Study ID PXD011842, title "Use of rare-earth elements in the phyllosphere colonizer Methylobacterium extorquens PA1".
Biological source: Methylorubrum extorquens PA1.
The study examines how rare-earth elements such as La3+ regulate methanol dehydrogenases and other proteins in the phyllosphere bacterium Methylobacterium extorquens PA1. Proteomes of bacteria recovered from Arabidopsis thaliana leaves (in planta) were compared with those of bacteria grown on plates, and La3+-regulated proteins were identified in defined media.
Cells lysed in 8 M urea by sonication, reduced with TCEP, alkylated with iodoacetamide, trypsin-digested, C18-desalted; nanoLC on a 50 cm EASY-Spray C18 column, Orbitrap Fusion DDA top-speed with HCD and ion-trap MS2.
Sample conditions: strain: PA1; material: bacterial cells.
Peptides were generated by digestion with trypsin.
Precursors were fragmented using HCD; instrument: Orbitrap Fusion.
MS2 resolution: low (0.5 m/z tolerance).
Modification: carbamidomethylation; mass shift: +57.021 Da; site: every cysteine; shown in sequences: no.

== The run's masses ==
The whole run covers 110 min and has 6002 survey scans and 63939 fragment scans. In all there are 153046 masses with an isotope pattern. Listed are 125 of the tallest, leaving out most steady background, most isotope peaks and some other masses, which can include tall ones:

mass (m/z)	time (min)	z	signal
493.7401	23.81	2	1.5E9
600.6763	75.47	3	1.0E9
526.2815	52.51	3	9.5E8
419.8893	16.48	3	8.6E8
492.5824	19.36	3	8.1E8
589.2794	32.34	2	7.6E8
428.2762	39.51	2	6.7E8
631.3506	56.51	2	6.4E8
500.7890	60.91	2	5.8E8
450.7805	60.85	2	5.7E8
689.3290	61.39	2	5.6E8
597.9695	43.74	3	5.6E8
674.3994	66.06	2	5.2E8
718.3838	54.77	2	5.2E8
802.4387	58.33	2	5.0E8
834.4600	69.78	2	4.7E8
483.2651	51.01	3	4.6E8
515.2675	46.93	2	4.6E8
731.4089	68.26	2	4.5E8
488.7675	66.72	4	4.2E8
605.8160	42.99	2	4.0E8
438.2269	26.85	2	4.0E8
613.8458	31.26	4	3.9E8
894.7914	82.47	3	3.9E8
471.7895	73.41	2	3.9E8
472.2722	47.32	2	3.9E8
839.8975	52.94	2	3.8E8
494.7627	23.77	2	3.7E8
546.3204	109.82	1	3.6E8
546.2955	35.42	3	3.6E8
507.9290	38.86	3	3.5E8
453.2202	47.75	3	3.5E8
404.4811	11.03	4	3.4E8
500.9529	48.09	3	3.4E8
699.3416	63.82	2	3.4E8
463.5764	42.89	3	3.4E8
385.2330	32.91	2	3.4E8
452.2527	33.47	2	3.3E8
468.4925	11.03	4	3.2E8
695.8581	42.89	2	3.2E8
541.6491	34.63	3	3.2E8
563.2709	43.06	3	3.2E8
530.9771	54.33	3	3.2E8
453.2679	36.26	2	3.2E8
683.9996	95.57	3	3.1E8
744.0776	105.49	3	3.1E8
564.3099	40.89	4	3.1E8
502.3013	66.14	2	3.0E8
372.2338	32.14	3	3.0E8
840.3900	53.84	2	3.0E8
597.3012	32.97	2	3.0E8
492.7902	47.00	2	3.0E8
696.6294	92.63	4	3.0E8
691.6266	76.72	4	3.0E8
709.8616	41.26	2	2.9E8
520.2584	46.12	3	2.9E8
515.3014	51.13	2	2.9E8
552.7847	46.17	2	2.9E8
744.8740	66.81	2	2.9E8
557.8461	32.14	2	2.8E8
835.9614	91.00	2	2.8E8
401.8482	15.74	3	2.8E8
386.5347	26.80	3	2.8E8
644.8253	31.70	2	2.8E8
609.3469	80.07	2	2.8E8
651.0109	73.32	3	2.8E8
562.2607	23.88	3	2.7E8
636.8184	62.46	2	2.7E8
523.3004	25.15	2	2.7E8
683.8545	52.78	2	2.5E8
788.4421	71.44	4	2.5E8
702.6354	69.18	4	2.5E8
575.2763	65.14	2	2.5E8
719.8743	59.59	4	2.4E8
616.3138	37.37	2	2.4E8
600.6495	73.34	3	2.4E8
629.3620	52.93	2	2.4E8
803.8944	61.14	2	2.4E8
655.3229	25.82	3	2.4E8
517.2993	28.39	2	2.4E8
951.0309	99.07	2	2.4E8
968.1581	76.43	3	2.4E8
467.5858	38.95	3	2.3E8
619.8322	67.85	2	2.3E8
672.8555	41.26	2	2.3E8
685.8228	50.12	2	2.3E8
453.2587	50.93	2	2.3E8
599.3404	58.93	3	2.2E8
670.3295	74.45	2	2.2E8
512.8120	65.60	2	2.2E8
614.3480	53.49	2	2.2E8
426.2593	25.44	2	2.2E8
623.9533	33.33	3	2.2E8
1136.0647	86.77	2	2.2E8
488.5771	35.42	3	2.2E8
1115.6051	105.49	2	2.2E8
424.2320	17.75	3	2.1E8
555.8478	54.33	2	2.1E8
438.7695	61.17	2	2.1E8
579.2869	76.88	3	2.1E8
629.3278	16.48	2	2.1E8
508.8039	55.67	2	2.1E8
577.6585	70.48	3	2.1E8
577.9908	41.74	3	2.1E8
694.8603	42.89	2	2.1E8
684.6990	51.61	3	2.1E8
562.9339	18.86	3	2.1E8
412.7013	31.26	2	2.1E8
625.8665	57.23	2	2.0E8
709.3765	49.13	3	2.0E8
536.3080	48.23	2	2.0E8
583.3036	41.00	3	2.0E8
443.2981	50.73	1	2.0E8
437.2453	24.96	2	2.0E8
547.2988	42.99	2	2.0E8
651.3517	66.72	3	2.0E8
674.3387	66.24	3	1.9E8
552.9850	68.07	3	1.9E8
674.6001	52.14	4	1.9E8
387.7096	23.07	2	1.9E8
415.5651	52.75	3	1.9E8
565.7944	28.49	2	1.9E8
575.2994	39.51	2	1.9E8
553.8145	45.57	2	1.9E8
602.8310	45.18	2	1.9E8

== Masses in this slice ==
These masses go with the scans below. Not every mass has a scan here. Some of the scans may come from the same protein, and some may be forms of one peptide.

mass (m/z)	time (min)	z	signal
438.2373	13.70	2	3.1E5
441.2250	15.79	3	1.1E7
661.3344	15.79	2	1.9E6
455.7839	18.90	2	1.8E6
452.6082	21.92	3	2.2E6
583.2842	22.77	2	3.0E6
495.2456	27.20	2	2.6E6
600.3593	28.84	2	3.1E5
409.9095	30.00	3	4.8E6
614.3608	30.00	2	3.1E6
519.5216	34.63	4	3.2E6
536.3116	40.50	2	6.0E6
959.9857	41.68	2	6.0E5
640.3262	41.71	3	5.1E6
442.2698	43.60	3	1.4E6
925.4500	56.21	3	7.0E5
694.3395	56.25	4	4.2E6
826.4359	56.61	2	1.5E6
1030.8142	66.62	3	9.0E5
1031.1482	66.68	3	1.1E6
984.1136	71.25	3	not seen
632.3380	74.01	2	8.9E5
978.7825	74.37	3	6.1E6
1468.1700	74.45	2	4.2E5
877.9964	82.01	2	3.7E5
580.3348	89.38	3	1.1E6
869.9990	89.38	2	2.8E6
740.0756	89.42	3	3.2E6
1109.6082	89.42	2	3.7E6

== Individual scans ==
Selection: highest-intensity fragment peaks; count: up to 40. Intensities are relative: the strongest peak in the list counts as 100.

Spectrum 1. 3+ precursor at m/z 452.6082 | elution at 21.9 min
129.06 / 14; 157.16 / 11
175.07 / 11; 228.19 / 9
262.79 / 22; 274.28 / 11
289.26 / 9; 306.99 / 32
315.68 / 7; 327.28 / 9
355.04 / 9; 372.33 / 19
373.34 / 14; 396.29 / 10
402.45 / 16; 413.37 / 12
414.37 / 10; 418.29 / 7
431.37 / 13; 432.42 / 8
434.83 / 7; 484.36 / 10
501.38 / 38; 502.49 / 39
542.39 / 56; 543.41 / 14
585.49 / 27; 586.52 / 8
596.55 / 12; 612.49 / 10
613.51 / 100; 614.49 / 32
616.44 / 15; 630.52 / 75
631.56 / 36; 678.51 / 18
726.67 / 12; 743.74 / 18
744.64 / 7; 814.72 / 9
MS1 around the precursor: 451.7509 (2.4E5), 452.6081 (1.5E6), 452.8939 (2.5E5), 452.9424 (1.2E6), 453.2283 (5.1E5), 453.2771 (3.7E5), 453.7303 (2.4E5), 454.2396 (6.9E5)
Possible sequences:
1) RAVSQAIEVVRK (99%)
From: Protein translocase subunit SecD (secD, A0A1S1P3C0, Methylorubrum extorquens)
Annotation: y_3 (402.45), y_4 (501.38), y_5 (630.52), y_6 (743.74), y_6++ (372.33), y_7 (814.72), b_2 (228.19), b_3 (327.28), b_5 (542.39), b_6 (613.51), b_7 (726.67), y_5-H2O (612.49), b_4-H2O (396.29), b_7-H2O++ (355.04), b_11-H2O++ or b_6-NH3 (596.55), b_5 isotope (543.41), b_6 isotope (614.49), y_5 isotope (631.56), y_6 isotope (744.64)

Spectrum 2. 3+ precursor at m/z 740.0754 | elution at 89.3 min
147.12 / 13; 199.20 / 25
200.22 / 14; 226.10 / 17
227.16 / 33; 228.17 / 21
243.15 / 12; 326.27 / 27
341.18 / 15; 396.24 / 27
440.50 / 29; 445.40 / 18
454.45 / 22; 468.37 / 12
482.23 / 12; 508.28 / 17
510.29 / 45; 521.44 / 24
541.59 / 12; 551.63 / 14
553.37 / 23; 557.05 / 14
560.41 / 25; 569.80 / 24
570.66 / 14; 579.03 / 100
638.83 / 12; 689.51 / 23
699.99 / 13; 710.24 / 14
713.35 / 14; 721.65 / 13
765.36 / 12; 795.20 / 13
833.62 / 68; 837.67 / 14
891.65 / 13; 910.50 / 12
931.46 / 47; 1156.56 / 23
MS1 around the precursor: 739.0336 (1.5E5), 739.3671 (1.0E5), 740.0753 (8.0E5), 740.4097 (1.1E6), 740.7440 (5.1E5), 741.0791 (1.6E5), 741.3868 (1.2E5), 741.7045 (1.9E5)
Possible sequences:
1) ILVQVPGLQNPQELEDQLGK (99%)
From: Protein translocase subunit SecD (secD, A0A1S1P3C0, Methylorubrum extorquens)
Annotation: y_1 (147.12), y_4 (445.40), y_5 (560.41), y_8 (931.46), y_10 (1156.56), y_10++ (579.03), y_15++ (833.62), b_2 (227.16), b_3 (326.27), b_4 (454.45), b_5 (553.37), b_14++ (765.36), y_10-H2O++ (569.80), a_2 (199.20), y_6 or b_7-H2O (689.51), y_12++ or b_13-H2O++ (699.99)

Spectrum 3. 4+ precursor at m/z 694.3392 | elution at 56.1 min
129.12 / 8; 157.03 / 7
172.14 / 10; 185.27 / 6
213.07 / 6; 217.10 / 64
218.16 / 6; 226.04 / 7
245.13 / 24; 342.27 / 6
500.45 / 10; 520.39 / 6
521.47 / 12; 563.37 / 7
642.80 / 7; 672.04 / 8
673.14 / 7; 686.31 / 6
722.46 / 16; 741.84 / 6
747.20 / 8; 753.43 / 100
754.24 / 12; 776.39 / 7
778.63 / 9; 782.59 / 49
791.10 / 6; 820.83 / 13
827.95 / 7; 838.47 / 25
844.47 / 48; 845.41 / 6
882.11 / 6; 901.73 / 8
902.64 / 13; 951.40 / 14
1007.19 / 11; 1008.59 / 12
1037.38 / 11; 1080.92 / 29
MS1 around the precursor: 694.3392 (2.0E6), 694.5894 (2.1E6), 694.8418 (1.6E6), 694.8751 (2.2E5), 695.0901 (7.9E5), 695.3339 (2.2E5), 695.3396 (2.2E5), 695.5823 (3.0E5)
Possible sequences:
1) MLADSPSGDVDMLASKDEGGAKVPVER (99%)
From: Protein translocase subunit SecD (secD, A0A1S1P3C0, Methylorubrum extorquens)
Annotation: y_4 (500.45), y_10++ (521.47), y_12++ (642.80), y_15++ (778.63), y_17++ (901.73), y_19++ (1008.59), y_20++ (1037.38), y_21++ (1080.92), y_22+++ (753.43), y_24+++ (820.83), y_26+++ (882.11), b_2 (245.13), y_1-H2O (157.03), y_22-H2O+++ (747.20), a_2 (217.10), y_18++ or b_19-H2O++ (951.40)

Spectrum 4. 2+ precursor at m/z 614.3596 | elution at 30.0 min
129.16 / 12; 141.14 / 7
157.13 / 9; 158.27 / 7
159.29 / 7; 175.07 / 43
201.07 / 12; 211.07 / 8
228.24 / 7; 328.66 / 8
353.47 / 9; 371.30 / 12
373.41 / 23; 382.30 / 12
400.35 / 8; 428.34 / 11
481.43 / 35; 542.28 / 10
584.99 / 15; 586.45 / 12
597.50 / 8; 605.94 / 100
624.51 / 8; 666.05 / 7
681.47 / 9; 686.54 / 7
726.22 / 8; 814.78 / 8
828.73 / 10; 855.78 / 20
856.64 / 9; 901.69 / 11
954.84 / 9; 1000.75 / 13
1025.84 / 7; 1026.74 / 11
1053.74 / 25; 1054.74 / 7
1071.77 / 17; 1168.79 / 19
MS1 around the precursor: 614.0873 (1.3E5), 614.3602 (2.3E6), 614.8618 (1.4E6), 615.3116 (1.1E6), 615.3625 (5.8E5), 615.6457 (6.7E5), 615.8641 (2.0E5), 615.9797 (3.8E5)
Relative to scan 1, the neutral mass is about 128.10 Da lighter. Recurring here: that scan's b_2. Moved by the same mass: scan 1's y_4 to 373.41 (y_3 here), y_7 to 686.54 (y_6 here).
Possible sequences:
1) RAVSQAIEVVR (99%)
From: Protein translocase subunit SecD (secD, A0A1S1P3C0, Methylorubrum extorquens)
Annotation: y_1 (175.07), y_3 (373.41), y_6 (686.54), y_7 (814.78), y_8 (901.69), y_9 (1000.75), y_10 (1071.77), b_2 (228.24), b_8++ (428.34), b_10 (1053.74), y_5-H2O (597.50), a_1 (129.16), a_10 (1025.84)

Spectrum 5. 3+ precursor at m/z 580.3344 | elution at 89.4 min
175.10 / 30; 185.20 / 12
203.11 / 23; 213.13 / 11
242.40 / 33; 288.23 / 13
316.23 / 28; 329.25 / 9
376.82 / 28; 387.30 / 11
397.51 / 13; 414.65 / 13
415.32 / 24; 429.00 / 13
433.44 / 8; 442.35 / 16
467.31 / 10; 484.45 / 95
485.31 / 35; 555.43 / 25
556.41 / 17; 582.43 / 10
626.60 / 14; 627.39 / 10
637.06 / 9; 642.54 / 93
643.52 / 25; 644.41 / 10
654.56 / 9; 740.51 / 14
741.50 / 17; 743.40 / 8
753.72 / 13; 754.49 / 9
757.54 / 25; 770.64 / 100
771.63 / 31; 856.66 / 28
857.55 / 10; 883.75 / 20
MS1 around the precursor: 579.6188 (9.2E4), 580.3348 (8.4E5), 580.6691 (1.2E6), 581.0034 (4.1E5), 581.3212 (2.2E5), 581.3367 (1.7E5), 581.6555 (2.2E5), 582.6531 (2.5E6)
Possible sequences:
1) MAIVLDNVIQSAPVIR (99%)
From: Protein translocase subunit SecD (secD, A0A1S1P3C0, Methylorubrum extorquens)
Annotation: y_2 (288.23), y_3 (387.30), y_4 (484.45), y_5 (555.43), y_6 (642.54), y_7 (770.64), y_8 (883.75), y_8++ (442.35), b_2 (203.11), b_3 (316.23), b_4 (415.32), b_7 (757.54), b_8 (856.66), b_8++ (429.00), y_8-H2O++ (433.44), b_2-H2O (185.20), b_7-NH3 (740.51), y_1 or a_2 (175.10), y_4 isotope (485.31), y_7 isotope (771.63), b_8 isotope (857.55)

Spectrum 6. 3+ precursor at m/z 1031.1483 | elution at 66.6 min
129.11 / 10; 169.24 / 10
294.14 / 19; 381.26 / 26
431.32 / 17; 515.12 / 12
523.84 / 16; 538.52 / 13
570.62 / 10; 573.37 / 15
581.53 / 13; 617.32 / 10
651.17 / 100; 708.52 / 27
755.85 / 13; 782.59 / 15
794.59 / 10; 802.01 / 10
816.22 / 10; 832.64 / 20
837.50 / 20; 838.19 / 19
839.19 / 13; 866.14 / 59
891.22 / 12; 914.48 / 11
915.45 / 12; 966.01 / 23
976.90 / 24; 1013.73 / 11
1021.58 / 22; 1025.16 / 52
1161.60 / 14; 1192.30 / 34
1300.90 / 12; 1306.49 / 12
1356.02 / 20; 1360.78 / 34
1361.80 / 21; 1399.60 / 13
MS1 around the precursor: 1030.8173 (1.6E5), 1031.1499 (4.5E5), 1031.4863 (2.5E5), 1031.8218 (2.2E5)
Possible sequences:
1) RVMADGSDLTDAQPAFDPQTHEPMVSFK via the M+1 peak (60%)
2) RVMADGSDLTDAQ(deam)PAFDPQTHEPMVSFK (20%)
3) RVMADGSDLTDAQPAFDPQ(deam)THEPMVSFK (5%)
From: Protein translocase subunit SecD (secD, A0A1S1P3C0, Methylorubrum extorquens)
Annotation under the best match: y_2 (294.14), y_3 (381.26), y_7 (837.50), y_9++ (538.52), y_11 (1300.90), y_11++ (651.17), y_15++ (866.14), b_5 (573.37), b_10++ (523.84), b_11 (1161.60), b_11++ (581.53), b_13 (1360.78), b_22++ (1192.30), b_24++ (1306.49), b_25++ (1356.02), b_26++ (1399.60), b_15-H2O++ (755.85), y_6 or y_12++ (708.52), precursor-H2O+++ (1025.16), b_13 isotope (1361.80)

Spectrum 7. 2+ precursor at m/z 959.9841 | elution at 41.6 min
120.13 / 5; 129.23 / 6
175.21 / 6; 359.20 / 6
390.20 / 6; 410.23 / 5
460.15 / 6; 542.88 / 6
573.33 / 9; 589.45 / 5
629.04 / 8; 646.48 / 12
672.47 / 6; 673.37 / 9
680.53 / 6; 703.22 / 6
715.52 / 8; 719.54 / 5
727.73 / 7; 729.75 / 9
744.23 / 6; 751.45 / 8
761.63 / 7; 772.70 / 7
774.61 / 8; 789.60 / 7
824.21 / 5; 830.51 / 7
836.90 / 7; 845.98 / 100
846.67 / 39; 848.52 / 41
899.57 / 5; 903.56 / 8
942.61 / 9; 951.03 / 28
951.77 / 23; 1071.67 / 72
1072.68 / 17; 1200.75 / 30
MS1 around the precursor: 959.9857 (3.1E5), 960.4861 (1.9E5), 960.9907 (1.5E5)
Possible sequences:
1) IDFGGTKEPSIQQQGASR (99%)
From: Protein translocase subunit SecD (secD, A0A1S1P3C0, Methylorubrum extorquens)
Annotation: y_1 (175.21), y_4 (390.20), y_6 (646.48), y_7 (774.61), y_10 (1071.67), y_11 (1200.75), y_13++ (715.52), y_14++ (744.23), y_15++ (772.70), y_16++ (845.98), y_17++ (903.56), b_7 (719.54), b_8 (848.52), b_6-H2O (573.33), b_8-H2O (830.51), precursor-H2O++ (951.03), F immonium (120.13), y_10 isotope (1072.68)

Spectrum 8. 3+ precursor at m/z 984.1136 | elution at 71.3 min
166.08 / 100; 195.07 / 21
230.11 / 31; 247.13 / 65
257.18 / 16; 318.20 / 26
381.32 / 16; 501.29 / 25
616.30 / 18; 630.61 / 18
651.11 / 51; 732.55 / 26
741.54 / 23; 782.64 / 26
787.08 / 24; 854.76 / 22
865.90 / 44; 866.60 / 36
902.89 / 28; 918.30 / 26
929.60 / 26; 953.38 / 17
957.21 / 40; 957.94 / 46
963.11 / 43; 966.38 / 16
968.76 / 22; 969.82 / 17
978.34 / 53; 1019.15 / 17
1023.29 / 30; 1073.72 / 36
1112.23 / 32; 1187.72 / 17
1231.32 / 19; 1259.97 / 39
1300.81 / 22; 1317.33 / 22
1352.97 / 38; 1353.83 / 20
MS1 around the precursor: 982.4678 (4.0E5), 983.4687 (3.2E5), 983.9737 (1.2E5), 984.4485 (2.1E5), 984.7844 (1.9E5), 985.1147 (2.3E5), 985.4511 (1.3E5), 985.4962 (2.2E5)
Possible sequences:
1) VM(ox)ADGSDLTDAQPAFDPQTHEPMVSFK (90%)
From: Protein translocase subunit SecD (secD, A0A1S1P3C0, Methylorubrum extorquens)
Annotation: y_3 (381.32), y_11 (1300.81), y_11++ (651.11), y_15++ (865.90), y_18++ (1023.29), y_19++ (1073.72), y_21++ (1187.72), y_22++ (1231.32), y_23++ (1259.97), y_24++ (1317.33), y_25++ (1352.97), b_2 (247.13), b_3 (318.20), precursor-H2O+++ (978.34)

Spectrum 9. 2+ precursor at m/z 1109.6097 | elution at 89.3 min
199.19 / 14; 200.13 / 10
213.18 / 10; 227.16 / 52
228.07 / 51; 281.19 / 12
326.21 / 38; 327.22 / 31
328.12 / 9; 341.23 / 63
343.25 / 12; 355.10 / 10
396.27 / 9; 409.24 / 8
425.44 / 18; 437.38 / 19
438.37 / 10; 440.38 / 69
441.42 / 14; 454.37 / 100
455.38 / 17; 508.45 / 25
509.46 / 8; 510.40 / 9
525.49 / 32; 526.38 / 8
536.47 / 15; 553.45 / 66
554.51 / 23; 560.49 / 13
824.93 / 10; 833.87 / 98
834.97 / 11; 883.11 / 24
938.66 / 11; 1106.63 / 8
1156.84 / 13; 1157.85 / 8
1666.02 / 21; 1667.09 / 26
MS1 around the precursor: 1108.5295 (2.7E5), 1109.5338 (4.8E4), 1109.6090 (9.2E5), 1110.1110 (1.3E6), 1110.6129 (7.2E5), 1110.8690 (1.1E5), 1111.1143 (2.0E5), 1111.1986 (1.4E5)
Same neutral mass as scan 2, in a different charge state and at about the same time. Recurring here: scan 2's b_2, b_3, b_4, b_5, y_5, y_10 and y_15++.
Possible sequences:
1) ILVQVPGLQNPQELEDQLGK (90%)
From: Protein translocase subunit SecD (secD, A0A1S1P3C0, Methylorubrum extorquens)
Annotation: y_5 (560.49), y_10 (1156.84), y_15 (1666.02), y_15++ (833.87), y_16++ (883.11), b_2 (227.16), b_3 (326.21), b_4 (454.37), b_5 (553.45), b_4-NH3 (437.38), b_5-NH3 (536.47), a_2 (199.19), a_5 (525.49), b_4 isotope (455.38), b_5 isotope (554.51), y_10 isotope (1157.85), y_15 isotope (1667.09)

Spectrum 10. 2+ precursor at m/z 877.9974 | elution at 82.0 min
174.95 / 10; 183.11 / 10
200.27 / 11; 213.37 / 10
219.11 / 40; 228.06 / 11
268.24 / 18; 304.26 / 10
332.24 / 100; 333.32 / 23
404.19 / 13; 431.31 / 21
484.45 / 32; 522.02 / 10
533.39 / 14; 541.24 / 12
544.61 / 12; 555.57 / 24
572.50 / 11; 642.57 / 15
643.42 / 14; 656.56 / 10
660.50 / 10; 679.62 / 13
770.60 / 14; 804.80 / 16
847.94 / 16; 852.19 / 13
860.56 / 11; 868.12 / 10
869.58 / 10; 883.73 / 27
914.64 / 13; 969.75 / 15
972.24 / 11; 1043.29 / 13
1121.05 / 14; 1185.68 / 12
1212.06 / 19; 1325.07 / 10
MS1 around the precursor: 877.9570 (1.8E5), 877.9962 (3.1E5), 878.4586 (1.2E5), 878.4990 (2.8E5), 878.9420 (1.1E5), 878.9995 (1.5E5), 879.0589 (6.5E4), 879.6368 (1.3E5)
Against scan 5, the neutral mass is about 16.00 Da heavier. Recurring here: that scan's y_4, y_5, y_6, y_7 and y_8. Moved by the same mass: scan 5's b_2 to 219.11, b_3 to 332.24, b_4 to 431.31.
Possible sequences:
1) M(ox)AIVLDNVIQSAPVIR (99%)
From: Protein translocase subunit SecD (secD, A0A1S1P3C0, Methylorubrum extorquens)
Annotation: y_4 (484.45), y_5 (555.57), y_6 (642.57), y_7 (770.60), y_8 (883.73), y_11 (1212.06), y_12 (1325.07), y_15++ (804.80), b_2 (219.11), b_3 (332.24), b_4 (431.31), b_5 (544.61), a_3 (304.26)

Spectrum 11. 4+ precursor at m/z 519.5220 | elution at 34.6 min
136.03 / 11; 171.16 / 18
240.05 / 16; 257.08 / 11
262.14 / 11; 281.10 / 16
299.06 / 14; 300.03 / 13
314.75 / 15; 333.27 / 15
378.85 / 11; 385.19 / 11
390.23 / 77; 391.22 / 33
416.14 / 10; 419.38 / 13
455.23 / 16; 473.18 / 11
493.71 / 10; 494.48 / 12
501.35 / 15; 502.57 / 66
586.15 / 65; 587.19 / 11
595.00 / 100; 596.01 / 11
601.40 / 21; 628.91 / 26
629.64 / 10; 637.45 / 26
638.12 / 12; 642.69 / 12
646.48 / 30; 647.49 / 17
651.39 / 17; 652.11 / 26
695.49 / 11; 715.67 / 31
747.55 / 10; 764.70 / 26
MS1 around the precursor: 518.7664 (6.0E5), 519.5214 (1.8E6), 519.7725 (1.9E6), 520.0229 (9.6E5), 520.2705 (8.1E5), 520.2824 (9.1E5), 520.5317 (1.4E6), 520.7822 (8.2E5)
Possible sequences:
1) RIDFGGTKEPSIQQQGASR (99%)
From: Protein translocase subunit SecD (secD, A0A1S1P3C0, Methylorubrum extorquens)
Annotation: y_2 (262.14), y_3 (333.27), y_4 (390.23), b_2++ (136.03), b_3 (385.19), b_7 (747.55), b_9++ (502.57), b_11++ (595.00), b_12++ (651.39), y_5-NH3 (501.35), b_11-H2O++ (586.15), y_6 or b_6 (646.48), y_13++ or b_13++ (715.67)

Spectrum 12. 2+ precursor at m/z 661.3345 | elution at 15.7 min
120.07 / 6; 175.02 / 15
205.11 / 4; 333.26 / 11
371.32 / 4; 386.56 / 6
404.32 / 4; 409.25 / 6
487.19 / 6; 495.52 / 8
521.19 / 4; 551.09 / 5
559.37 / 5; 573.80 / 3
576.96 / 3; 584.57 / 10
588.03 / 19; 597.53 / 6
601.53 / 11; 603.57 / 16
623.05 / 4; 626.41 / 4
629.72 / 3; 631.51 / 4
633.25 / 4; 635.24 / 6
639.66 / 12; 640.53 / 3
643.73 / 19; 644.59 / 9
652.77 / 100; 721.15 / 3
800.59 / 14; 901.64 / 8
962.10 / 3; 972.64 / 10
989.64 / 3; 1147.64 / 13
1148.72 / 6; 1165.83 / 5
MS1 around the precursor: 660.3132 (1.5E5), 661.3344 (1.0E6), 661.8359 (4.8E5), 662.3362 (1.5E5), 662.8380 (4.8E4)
Possible sequences:
1) FGQATSENVGRR (99%)
From: Protein translocase subunit SecD (secD, A0A1S1P3C0, Methylorubrum extorquens)
Annotation: y_1 (175.02), y_5 (601.53), y_7++ (409.25), y_9 (989.64), y_9++ (495.52), y_10++ (559.37), y_11++ (588.03), b_2 (205.11), b_3 (333.26), b_4 (404.32), b_11 (1147.64), y_3-NH3 (371.32), y_5-NH3 (584.57), y_7-NH3 (800.59), y_8-NH3 (901.64), y_9-NH3 (972.64), precursor-H2O++ (652.77), b_11 isotope (1148.72)

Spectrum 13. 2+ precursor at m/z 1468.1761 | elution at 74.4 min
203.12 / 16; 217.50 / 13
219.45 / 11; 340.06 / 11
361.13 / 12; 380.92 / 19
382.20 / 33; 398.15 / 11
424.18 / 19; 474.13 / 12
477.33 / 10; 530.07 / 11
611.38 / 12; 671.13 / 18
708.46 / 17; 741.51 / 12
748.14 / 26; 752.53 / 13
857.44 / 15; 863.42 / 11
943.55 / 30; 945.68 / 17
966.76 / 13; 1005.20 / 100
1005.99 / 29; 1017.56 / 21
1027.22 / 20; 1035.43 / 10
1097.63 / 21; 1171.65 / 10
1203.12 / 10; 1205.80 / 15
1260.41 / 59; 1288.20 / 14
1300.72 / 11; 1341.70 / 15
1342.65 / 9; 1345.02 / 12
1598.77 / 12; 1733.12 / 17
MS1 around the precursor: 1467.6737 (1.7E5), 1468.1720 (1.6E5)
Possible sequences:
1) VMADGSDLTDAQPAFDPQTHEPMVSFK via the M+1 peak (70%)
From: Protein translocase subunit SecD (secD, A0A1S1P3C0, Methylorubrum extorquens), if the peptide is right
Annotation: y_3 (380.92), y_5 (611.38), y_10 (1203.12), y_11 (1300.72), b_5 (474.13), b_10 (1005.20), a_2 (203.12)

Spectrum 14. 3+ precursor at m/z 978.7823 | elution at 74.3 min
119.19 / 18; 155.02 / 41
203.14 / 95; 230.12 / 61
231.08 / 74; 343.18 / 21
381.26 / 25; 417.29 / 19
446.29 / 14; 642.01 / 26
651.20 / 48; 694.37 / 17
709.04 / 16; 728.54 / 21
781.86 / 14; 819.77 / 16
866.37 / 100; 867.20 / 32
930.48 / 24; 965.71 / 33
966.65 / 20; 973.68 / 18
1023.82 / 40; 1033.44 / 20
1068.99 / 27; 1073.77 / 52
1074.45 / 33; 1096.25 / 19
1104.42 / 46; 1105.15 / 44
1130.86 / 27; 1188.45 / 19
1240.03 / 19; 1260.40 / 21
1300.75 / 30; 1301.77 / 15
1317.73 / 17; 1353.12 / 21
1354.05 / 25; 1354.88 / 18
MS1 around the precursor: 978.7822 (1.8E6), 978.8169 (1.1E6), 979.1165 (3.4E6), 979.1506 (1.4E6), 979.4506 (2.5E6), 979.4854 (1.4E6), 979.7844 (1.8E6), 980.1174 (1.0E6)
Relative to scan 8, this peptide measures about 15.99 Da lighter. The peaks in common include scan 8's y_3, y_11 and y_19++. Shifted by that mass: that scan's b_2 to 231.08.
Possible sequences:
1) VMADGSDLTDAQPAFDPQTHEPMVSFK (90%)
From: Protein translocase subunit SecD (secD, A0A1S1P3C0, Methylorubrum extorquens)
Annotation: y_3 (381.26), y_11 (1300.75), y_13++ (781.86), y_17++ (965.71), y_19++ (1073.77), b_2 (231.08), b_4 (417.29), b_21-H2O++ (1105.15), a_2 (203.14), b_13++ or y_11++ (651.20), b_17++ or y_15++ (866.37), y_11 isotope (1301.77)

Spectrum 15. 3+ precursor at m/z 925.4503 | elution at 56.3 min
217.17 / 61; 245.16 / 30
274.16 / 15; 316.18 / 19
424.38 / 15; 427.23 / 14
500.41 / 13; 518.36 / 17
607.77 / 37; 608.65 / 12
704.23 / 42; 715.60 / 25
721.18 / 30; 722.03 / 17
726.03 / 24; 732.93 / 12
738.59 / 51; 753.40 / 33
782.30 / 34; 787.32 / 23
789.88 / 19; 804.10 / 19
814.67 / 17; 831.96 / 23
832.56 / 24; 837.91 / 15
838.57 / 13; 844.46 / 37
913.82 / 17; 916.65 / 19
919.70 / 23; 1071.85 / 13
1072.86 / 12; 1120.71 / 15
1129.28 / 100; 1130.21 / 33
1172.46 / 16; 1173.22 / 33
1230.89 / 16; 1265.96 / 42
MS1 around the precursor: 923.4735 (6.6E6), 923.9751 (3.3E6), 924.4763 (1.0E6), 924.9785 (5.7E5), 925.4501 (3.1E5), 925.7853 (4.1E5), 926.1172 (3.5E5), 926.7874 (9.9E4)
The same neutral mass as scan 3, at another charge and at about the same time. Shared peaks include that scan's b_2, y_4 and y_22+++.
Possible sequences:
1) MLADSPSGDVDMLASKDEGGAKVPVER (60%)
From: Protein translocase subunit SecD (secD, A0A1S1P3C0, Methylorubrum extorquens), if the peptide is right
Annotation: y_4 (500.41), y_22++ (1129.28), y_22+++ (753.40), y_23++ (1172.46), y_23+++ (782.30), y_25++ (1265.96), b_2 (245.16), b_3 (316.18), b_5 (518.36), b_22+++ (726.03), a_2 (217.17), precursor-H2O+++ (919.70)

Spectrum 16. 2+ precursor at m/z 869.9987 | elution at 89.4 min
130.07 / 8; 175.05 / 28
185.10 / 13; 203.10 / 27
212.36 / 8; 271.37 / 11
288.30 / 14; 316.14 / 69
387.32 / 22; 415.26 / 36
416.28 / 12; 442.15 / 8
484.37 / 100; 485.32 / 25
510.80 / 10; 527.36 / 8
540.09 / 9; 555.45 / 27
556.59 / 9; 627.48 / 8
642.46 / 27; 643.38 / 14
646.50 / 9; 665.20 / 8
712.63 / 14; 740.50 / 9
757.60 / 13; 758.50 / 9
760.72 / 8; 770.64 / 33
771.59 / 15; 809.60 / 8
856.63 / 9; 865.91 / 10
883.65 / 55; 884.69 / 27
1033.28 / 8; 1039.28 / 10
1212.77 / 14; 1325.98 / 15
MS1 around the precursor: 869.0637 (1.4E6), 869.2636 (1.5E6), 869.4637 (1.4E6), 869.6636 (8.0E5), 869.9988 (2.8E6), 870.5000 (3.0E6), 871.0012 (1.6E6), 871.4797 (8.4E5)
Same neutral mass as scan 5, in a different charge state and at about the same time. The peaks in common include that scan's y_2, y_3, y_4, y_5, y_6, y_7, y_8 and y_8++.
Possible sequences:
1) MAIVLDNVIQSAPVIR (99%)
From: Protein translocase subunit SecD (secD, A0A1S1P3C0, Methylorubrum extorquens)
Annotation: y_2 (288.30), y_3 (387.32), y_4 (484.37), y_5 (555.45), y_6 (642.46), y_7 (770.64), y_8 (883.65), y_8++ (442.15), y_13++ (712.63), b_2 (203.10), b_3 (316.14), b_4 (415.26), b_6 (643.38), b_7 (757.60), b_8 (856.63), y_10-H2O++ (540.09), b_2-H2O (185.10), b_7-NH3 (740.50), a_2 or y_1 (175.05), b_4 isotope (416.28), y_4 isotope (485.32), y_5 isotope (556.59), y_7 isotope (771.59), y_8 isotope (884.69)

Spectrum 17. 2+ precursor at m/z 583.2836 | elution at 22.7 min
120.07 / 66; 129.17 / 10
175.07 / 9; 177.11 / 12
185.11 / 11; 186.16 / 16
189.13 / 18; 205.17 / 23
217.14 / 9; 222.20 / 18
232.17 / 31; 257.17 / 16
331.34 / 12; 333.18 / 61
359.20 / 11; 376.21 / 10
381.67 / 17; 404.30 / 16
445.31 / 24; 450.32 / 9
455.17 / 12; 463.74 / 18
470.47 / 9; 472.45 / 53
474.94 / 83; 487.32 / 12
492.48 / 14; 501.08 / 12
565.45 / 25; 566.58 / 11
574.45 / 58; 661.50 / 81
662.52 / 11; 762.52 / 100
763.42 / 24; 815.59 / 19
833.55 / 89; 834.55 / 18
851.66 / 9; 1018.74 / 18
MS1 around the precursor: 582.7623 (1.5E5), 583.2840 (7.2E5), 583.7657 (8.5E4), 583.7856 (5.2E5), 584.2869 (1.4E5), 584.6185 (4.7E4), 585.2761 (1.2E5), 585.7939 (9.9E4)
Against scan 12, the neutral mass is about 156.10 Da lighter. Recurring here: that scan's b_2, b_3 and b_4. Shifted by that mass: that scan's y_5 to 445.31 (y_4 here), y_9 to 833.55 (y_8 here).
Possible sequences:
1) FGQATSENVGR (99%)
From: Protein translocase subunit SecD (secD, A0A1S1P3C0, Methylorubrum extorquens)
Annotation: y_2 (232.17), y_3 (331.34), y_4 (445.31), y_6 (661.50), y_7 (762.52), y_8 (833.55), y_10 (1018.74), b_2 (205.17), b_3 (333.18), b_4 (404.30), y_8-H2O (815.59), y_9-H2O++ (472.45), b_5-H2O (487.32), a_2 (177.11), y_6 isotope (662.52), y_7 isotope (763.42), y_8 isotope (834.55)

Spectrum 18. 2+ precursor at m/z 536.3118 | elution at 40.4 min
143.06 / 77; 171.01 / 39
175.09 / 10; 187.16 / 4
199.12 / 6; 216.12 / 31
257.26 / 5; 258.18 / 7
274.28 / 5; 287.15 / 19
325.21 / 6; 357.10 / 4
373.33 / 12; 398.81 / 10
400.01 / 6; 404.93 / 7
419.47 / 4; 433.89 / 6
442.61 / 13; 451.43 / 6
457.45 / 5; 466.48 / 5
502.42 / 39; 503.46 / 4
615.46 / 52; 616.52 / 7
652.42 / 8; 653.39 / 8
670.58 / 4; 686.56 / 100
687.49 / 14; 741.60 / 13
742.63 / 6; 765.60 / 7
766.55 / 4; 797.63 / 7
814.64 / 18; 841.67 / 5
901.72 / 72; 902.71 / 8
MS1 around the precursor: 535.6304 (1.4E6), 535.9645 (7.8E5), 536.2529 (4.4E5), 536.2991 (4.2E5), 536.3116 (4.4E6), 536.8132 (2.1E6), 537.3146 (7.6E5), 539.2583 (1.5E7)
Compared with scan 4, this peptide measures about 156.10 Da lighter. Shared peaks include scan 4's y_1, y_3, y_6, y_7 and y_8.
Possible sequences:
1) AVSQAIEVVR (99%)
From: Protein translocase subunit SecD (secD, A0A1S1P3C0, Methylorubrum extorquens)
Annotation: y_1 (175.09), y_2 (274.28), y_3 (373.33), y_4 (502.42), y_5 (615.46), y_6 (686.56), y_7 (814.64), y_8 (901.72), y_8++ (451.43), b_2 (171.01), b_3 (258.18), b_5 (457.45), y_2-NH3 (257.26), y_7-NH3 (797.63), y_7-H2O++ (398.81), y_8-H2O++ (442.61), a_2 (143.06), y_4 isotope (503.46), y_5 isotope (616.52), y_6 isotope (687.49), y_8 isotope (902.71)

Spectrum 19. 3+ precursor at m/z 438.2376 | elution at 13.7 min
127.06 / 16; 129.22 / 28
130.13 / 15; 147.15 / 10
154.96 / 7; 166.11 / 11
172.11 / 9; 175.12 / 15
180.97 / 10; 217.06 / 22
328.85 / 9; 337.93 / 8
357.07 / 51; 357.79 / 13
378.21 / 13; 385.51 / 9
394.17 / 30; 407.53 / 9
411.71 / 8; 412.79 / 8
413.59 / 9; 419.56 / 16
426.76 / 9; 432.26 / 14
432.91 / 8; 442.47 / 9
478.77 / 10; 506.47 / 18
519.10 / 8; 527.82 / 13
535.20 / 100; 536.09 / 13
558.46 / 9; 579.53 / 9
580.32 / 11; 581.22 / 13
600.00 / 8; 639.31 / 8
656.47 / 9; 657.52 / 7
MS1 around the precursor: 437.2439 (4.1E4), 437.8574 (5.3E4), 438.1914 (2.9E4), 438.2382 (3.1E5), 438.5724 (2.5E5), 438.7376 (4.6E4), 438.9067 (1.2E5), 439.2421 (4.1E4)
Possible sequences:
1) DEGGAKVPVERR (98%)
From: Protein translocase subunit SecD (secD, A0A1S1P3C0, Methylorubrum extorquens)
Annotation: y_1 (175.12), y_5 (656.47), y_7++ (442.47), y_9++ (506.47), y_10++ (535.20), y_10+++ (357.07), a_2 (217.06), y_5-NH3 or b_7-H2O (639.31)

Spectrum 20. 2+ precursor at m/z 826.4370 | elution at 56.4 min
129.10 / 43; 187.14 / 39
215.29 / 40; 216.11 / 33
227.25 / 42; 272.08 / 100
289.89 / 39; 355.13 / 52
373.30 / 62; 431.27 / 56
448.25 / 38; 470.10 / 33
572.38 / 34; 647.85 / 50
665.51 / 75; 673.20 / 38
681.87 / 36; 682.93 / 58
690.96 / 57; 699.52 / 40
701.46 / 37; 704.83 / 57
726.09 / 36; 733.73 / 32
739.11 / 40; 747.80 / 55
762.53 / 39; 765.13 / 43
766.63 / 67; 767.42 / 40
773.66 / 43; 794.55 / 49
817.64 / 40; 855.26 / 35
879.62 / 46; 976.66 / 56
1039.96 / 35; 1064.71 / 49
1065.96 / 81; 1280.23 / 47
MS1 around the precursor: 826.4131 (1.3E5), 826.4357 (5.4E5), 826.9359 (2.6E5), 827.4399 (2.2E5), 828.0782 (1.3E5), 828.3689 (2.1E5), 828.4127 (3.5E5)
Possible sequences:
1) SAITGGTGQITGNFTVK (90%)
From: Protein translocase subunit SecD (secD, A0A1S1P3C0, Methylorubrum extorquens)
Annotation: y_6 (665.51), y_7 (766.63), y_8 (879.62), y_10 (1064.71), y_14++ (690.96), y_15++ (747.80), b_4 (373.30), precursor-H2O++ (817.64)

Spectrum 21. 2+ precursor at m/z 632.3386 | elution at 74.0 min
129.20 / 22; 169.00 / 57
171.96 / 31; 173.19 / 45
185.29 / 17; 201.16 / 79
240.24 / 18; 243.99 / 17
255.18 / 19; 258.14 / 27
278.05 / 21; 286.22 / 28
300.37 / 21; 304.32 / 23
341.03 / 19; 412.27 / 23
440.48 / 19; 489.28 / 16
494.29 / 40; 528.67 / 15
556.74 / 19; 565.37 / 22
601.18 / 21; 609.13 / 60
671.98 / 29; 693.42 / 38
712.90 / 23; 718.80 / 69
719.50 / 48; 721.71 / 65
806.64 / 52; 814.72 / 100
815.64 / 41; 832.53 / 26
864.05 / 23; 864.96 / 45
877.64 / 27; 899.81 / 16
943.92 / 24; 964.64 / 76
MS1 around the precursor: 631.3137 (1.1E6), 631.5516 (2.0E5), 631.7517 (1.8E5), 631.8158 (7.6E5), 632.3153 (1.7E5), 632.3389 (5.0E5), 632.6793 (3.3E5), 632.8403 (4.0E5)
Possible sequences:
1) SLVSALQAGFDR (99%)
From: Protein translocase subunit SecD (secD, A0A1S1P3C0, Methylorubrum extorquens)
Annotation: y_4 (494.29), y_5 (565.37), y_6 (693.42), y_7 (806.64), y_8 (877.64), y_9 (964.64), b_2 (201.16), b_3 (300.37), b_5-H2O (440.48), a_2 (173.19)

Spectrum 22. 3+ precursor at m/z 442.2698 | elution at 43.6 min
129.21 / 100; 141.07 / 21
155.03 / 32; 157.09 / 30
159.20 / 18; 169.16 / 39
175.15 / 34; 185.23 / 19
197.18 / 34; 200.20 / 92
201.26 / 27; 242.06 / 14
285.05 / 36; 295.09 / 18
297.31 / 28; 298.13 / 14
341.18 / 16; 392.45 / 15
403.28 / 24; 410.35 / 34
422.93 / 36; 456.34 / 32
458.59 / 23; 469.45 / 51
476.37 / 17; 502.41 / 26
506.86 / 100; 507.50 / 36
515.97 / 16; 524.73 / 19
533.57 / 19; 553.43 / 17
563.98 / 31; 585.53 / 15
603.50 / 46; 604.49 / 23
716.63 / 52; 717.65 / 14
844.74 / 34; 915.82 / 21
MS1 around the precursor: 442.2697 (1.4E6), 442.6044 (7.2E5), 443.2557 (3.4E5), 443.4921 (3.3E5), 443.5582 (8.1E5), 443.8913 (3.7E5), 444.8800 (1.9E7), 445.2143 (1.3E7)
Possible sequences:
1) AGALPAKLTVVER (99%)
From: Protein translocase subunit SecD (secD, A0A1S1P3C0, Methylorubrum extorquens)
Annotation: y_1 (175.15), y_3 (403.28), y_4 (502.41), y_5 (603.50), y_6 (716.63), y_7 (844.74), y_7++ (422.93), y_8 (915.82), y_8++ (458.59), y_9++ (506.86), b_2 (129.21), b_3 (200.20), b_5 (410.35), y_5-H2O (585.53), b_5-H2O (392.45), y_1-H2O or b_4++ (157.09), y_5 isotope (604.49), y_6 isotope (717.65)

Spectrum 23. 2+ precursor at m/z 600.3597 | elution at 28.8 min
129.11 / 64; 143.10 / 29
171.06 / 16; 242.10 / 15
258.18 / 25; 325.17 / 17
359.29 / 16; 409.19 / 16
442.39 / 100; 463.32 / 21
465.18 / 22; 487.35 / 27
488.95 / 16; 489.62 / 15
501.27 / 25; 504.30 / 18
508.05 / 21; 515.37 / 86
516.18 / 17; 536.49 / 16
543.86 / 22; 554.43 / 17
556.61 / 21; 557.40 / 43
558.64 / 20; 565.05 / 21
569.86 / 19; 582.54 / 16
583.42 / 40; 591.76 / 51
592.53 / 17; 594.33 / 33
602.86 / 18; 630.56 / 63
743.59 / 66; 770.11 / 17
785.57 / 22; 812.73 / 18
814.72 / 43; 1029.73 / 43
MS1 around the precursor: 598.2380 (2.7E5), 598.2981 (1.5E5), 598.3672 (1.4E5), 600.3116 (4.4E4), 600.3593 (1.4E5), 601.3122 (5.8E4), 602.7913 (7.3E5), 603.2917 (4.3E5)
Against scan 18, the neutral mass is about 128.10 Da heavier. Recurring here: that scan's b_2 and b_3. Shifted by that mass: scan 18's y_3 to 501.27 (y_4 here), y_4 to 630.56 (y_5 here), y_5 to 743.59 (y_6 here), y_6 to 814.72 (y_7 here), y_8 to 1029.73 (y_9 here).
Possible sequences:
1) AVSQAIEVVRK (99%)
From: Protein translocase subunit SecD (secD, A0A1S1P3C0, Methylorubrum extorquens)
Annotation: y_4 (501.27), y_5 (630.56), y_6 (743.59), y_7 (814.72), y_9 (1029.73), y_9++ (515.37), y_10++ (565.05), b_2 (171.06), b_3 (258.18), y_1-H2O (129.11), a_2 (143.10), precursor-H2O++ (591.76)

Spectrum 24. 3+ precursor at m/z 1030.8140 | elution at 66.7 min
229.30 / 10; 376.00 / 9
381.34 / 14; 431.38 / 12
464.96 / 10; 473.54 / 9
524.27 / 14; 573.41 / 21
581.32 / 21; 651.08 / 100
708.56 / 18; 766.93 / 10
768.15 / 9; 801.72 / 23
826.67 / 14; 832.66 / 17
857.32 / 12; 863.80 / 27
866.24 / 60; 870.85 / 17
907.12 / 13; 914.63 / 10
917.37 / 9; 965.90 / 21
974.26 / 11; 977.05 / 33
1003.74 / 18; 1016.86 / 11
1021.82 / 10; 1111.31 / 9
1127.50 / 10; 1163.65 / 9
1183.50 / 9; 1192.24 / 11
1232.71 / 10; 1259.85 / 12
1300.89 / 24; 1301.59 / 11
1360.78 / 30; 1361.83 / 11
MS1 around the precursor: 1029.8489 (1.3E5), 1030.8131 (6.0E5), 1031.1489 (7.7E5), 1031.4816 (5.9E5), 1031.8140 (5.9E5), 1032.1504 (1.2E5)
Against scan 14, this peptide measures about 156.10 Da heavier. The peaks in common include that scan's y_3, y_11 and y_17++. Shifted by that mass: that scan's b_4 to 573.41 (b_5 here).
Possible sequences:
1) RVMADGSDLTDAQPAFDPQTHEPMVSFK (90%)
From: Protein translocase subunit SecD (secD, A0A1S1P3C0, Methylorubrum extorquens)
Annotation: y_3 (381.34), y_6 (708.56), y_11 (1300.89), y_11++ (651.08), y_15++ (866.24), y_17++ (965.90), y_23++ (1259.85), b_5 (573.41), b_9++ (473.54), b_11++ (581.32), b_12 (1232.71), b_13 (1360.78), b_21++ (1127.50), b_22++ (1192.24), b_13 isotope (1361.83)

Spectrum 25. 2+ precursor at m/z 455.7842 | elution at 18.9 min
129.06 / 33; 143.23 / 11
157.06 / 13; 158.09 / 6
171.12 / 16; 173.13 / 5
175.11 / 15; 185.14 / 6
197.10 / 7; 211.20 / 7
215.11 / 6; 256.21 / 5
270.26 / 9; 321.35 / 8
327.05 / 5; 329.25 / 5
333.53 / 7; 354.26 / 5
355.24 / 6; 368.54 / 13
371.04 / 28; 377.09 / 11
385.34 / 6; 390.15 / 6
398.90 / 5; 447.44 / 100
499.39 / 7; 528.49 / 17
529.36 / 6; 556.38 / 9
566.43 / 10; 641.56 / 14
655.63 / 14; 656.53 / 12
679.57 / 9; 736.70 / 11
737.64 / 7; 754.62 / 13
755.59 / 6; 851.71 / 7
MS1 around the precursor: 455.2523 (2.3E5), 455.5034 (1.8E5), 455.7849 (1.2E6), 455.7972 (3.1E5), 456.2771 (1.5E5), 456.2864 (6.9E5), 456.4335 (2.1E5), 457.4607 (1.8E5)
Possible sequences:
1) RVVGPGLGR (99%)
From: Protein translocase subunit SecD (secD, A0A1S1P3C0, Methylorubrum extorquens)
Annotation: y_1 (175.11), y_5 (499.39), y_6 (556.38), y_7 (655.63), y_8 (754.62), b_2 (256.21), b_3 (355.24), b_6 (566.43), b_7 (679.57), b_8 (736.70), y_2-NH3 (215.11), y_4-NH3 (385.34), a_1 (129.06), y_8 isotope (755.59)

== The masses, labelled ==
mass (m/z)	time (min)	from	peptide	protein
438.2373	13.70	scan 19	DEGGAKVPVERR	secD
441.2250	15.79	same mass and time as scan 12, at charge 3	FGQATSENVGRR	secD
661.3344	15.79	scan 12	FGQATSENVGRR	secD
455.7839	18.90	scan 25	RVVGPGLGR	secD
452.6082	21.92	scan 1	RAVSQAIEVVRK	secD
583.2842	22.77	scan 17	FGQATSENVGR	secD
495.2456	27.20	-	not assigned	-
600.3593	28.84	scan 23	AVSQAIEVVRK	secD
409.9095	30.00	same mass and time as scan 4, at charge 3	RAVSQAIEVVR	secD
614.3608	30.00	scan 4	RAVSQAIEVVR	secD
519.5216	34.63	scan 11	RIDFGGTKEPSIQQQGASR	secD
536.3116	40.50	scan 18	AVSQAIEVVR	secD
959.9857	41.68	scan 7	IDFGGTKEPSIQQQGASR	secD
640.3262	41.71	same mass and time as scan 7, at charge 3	IDFGGTKEPSIQQQGASR	secD
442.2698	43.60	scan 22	AGALPAKLTVVER	secD
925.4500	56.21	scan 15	MLADSPSGDVDMLASKDEGGAKVPVER (uncertain)	secD, if the peptide is right
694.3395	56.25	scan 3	MLADSPSGDVDMLASKDEGGAKVPVER	secD
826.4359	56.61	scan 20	SAITGGTGQITGNFTVK	secD
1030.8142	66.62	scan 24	RVMADGSDLTDAQPAFDPQTHEPMVSFK	secD
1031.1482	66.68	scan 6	RVMADGSDLTDAQPAFDPQTHEPMVSFK via the M+1 peak (modification uncertain)	secD
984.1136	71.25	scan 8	VM(ox)ADGSDLTDAQPAFDPQTHEPMVSFK	secD
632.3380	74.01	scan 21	SLVSALQAGFDR	secD
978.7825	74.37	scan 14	VMADGSDLTDAQPAFDPQTHEPMVSFK	secD
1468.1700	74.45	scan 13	VMADGSDLTDAQPAFDPQTHEPMVSFK via the M+1 peak (uncertain)	secD, if the peptide is right
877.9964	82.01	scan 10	M(ox)AIVLDNVIQSAPVIR	secD
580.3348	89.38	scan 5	MAIVLDNVIQSAPVIR	secD
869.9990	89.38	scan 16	MAIVLDNVIQSAPVIR	secD
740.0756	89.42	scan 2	ILVQVPGLQNPQELEDQLGK	secD
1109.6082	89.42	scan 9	ILVQVPGLQNPQELEDQLGK	secD

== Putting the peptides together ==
- Scans 1, 2, 3, 4, 5, 6, 7, 8, 9, 10, 11, 12, 14, 16, 17, 18, 19, 20, 21, 22, 23, 24 and 25: 18 peptides of Protein translocase subunit SecD (secD, A0A1S1P3C0, Methylorubrum extorquens). These scans cover residues 168-218, 226-280, 289-333, 344-365 and 454-465 of its 532 residues. Scans 13 and 15 may belong here too.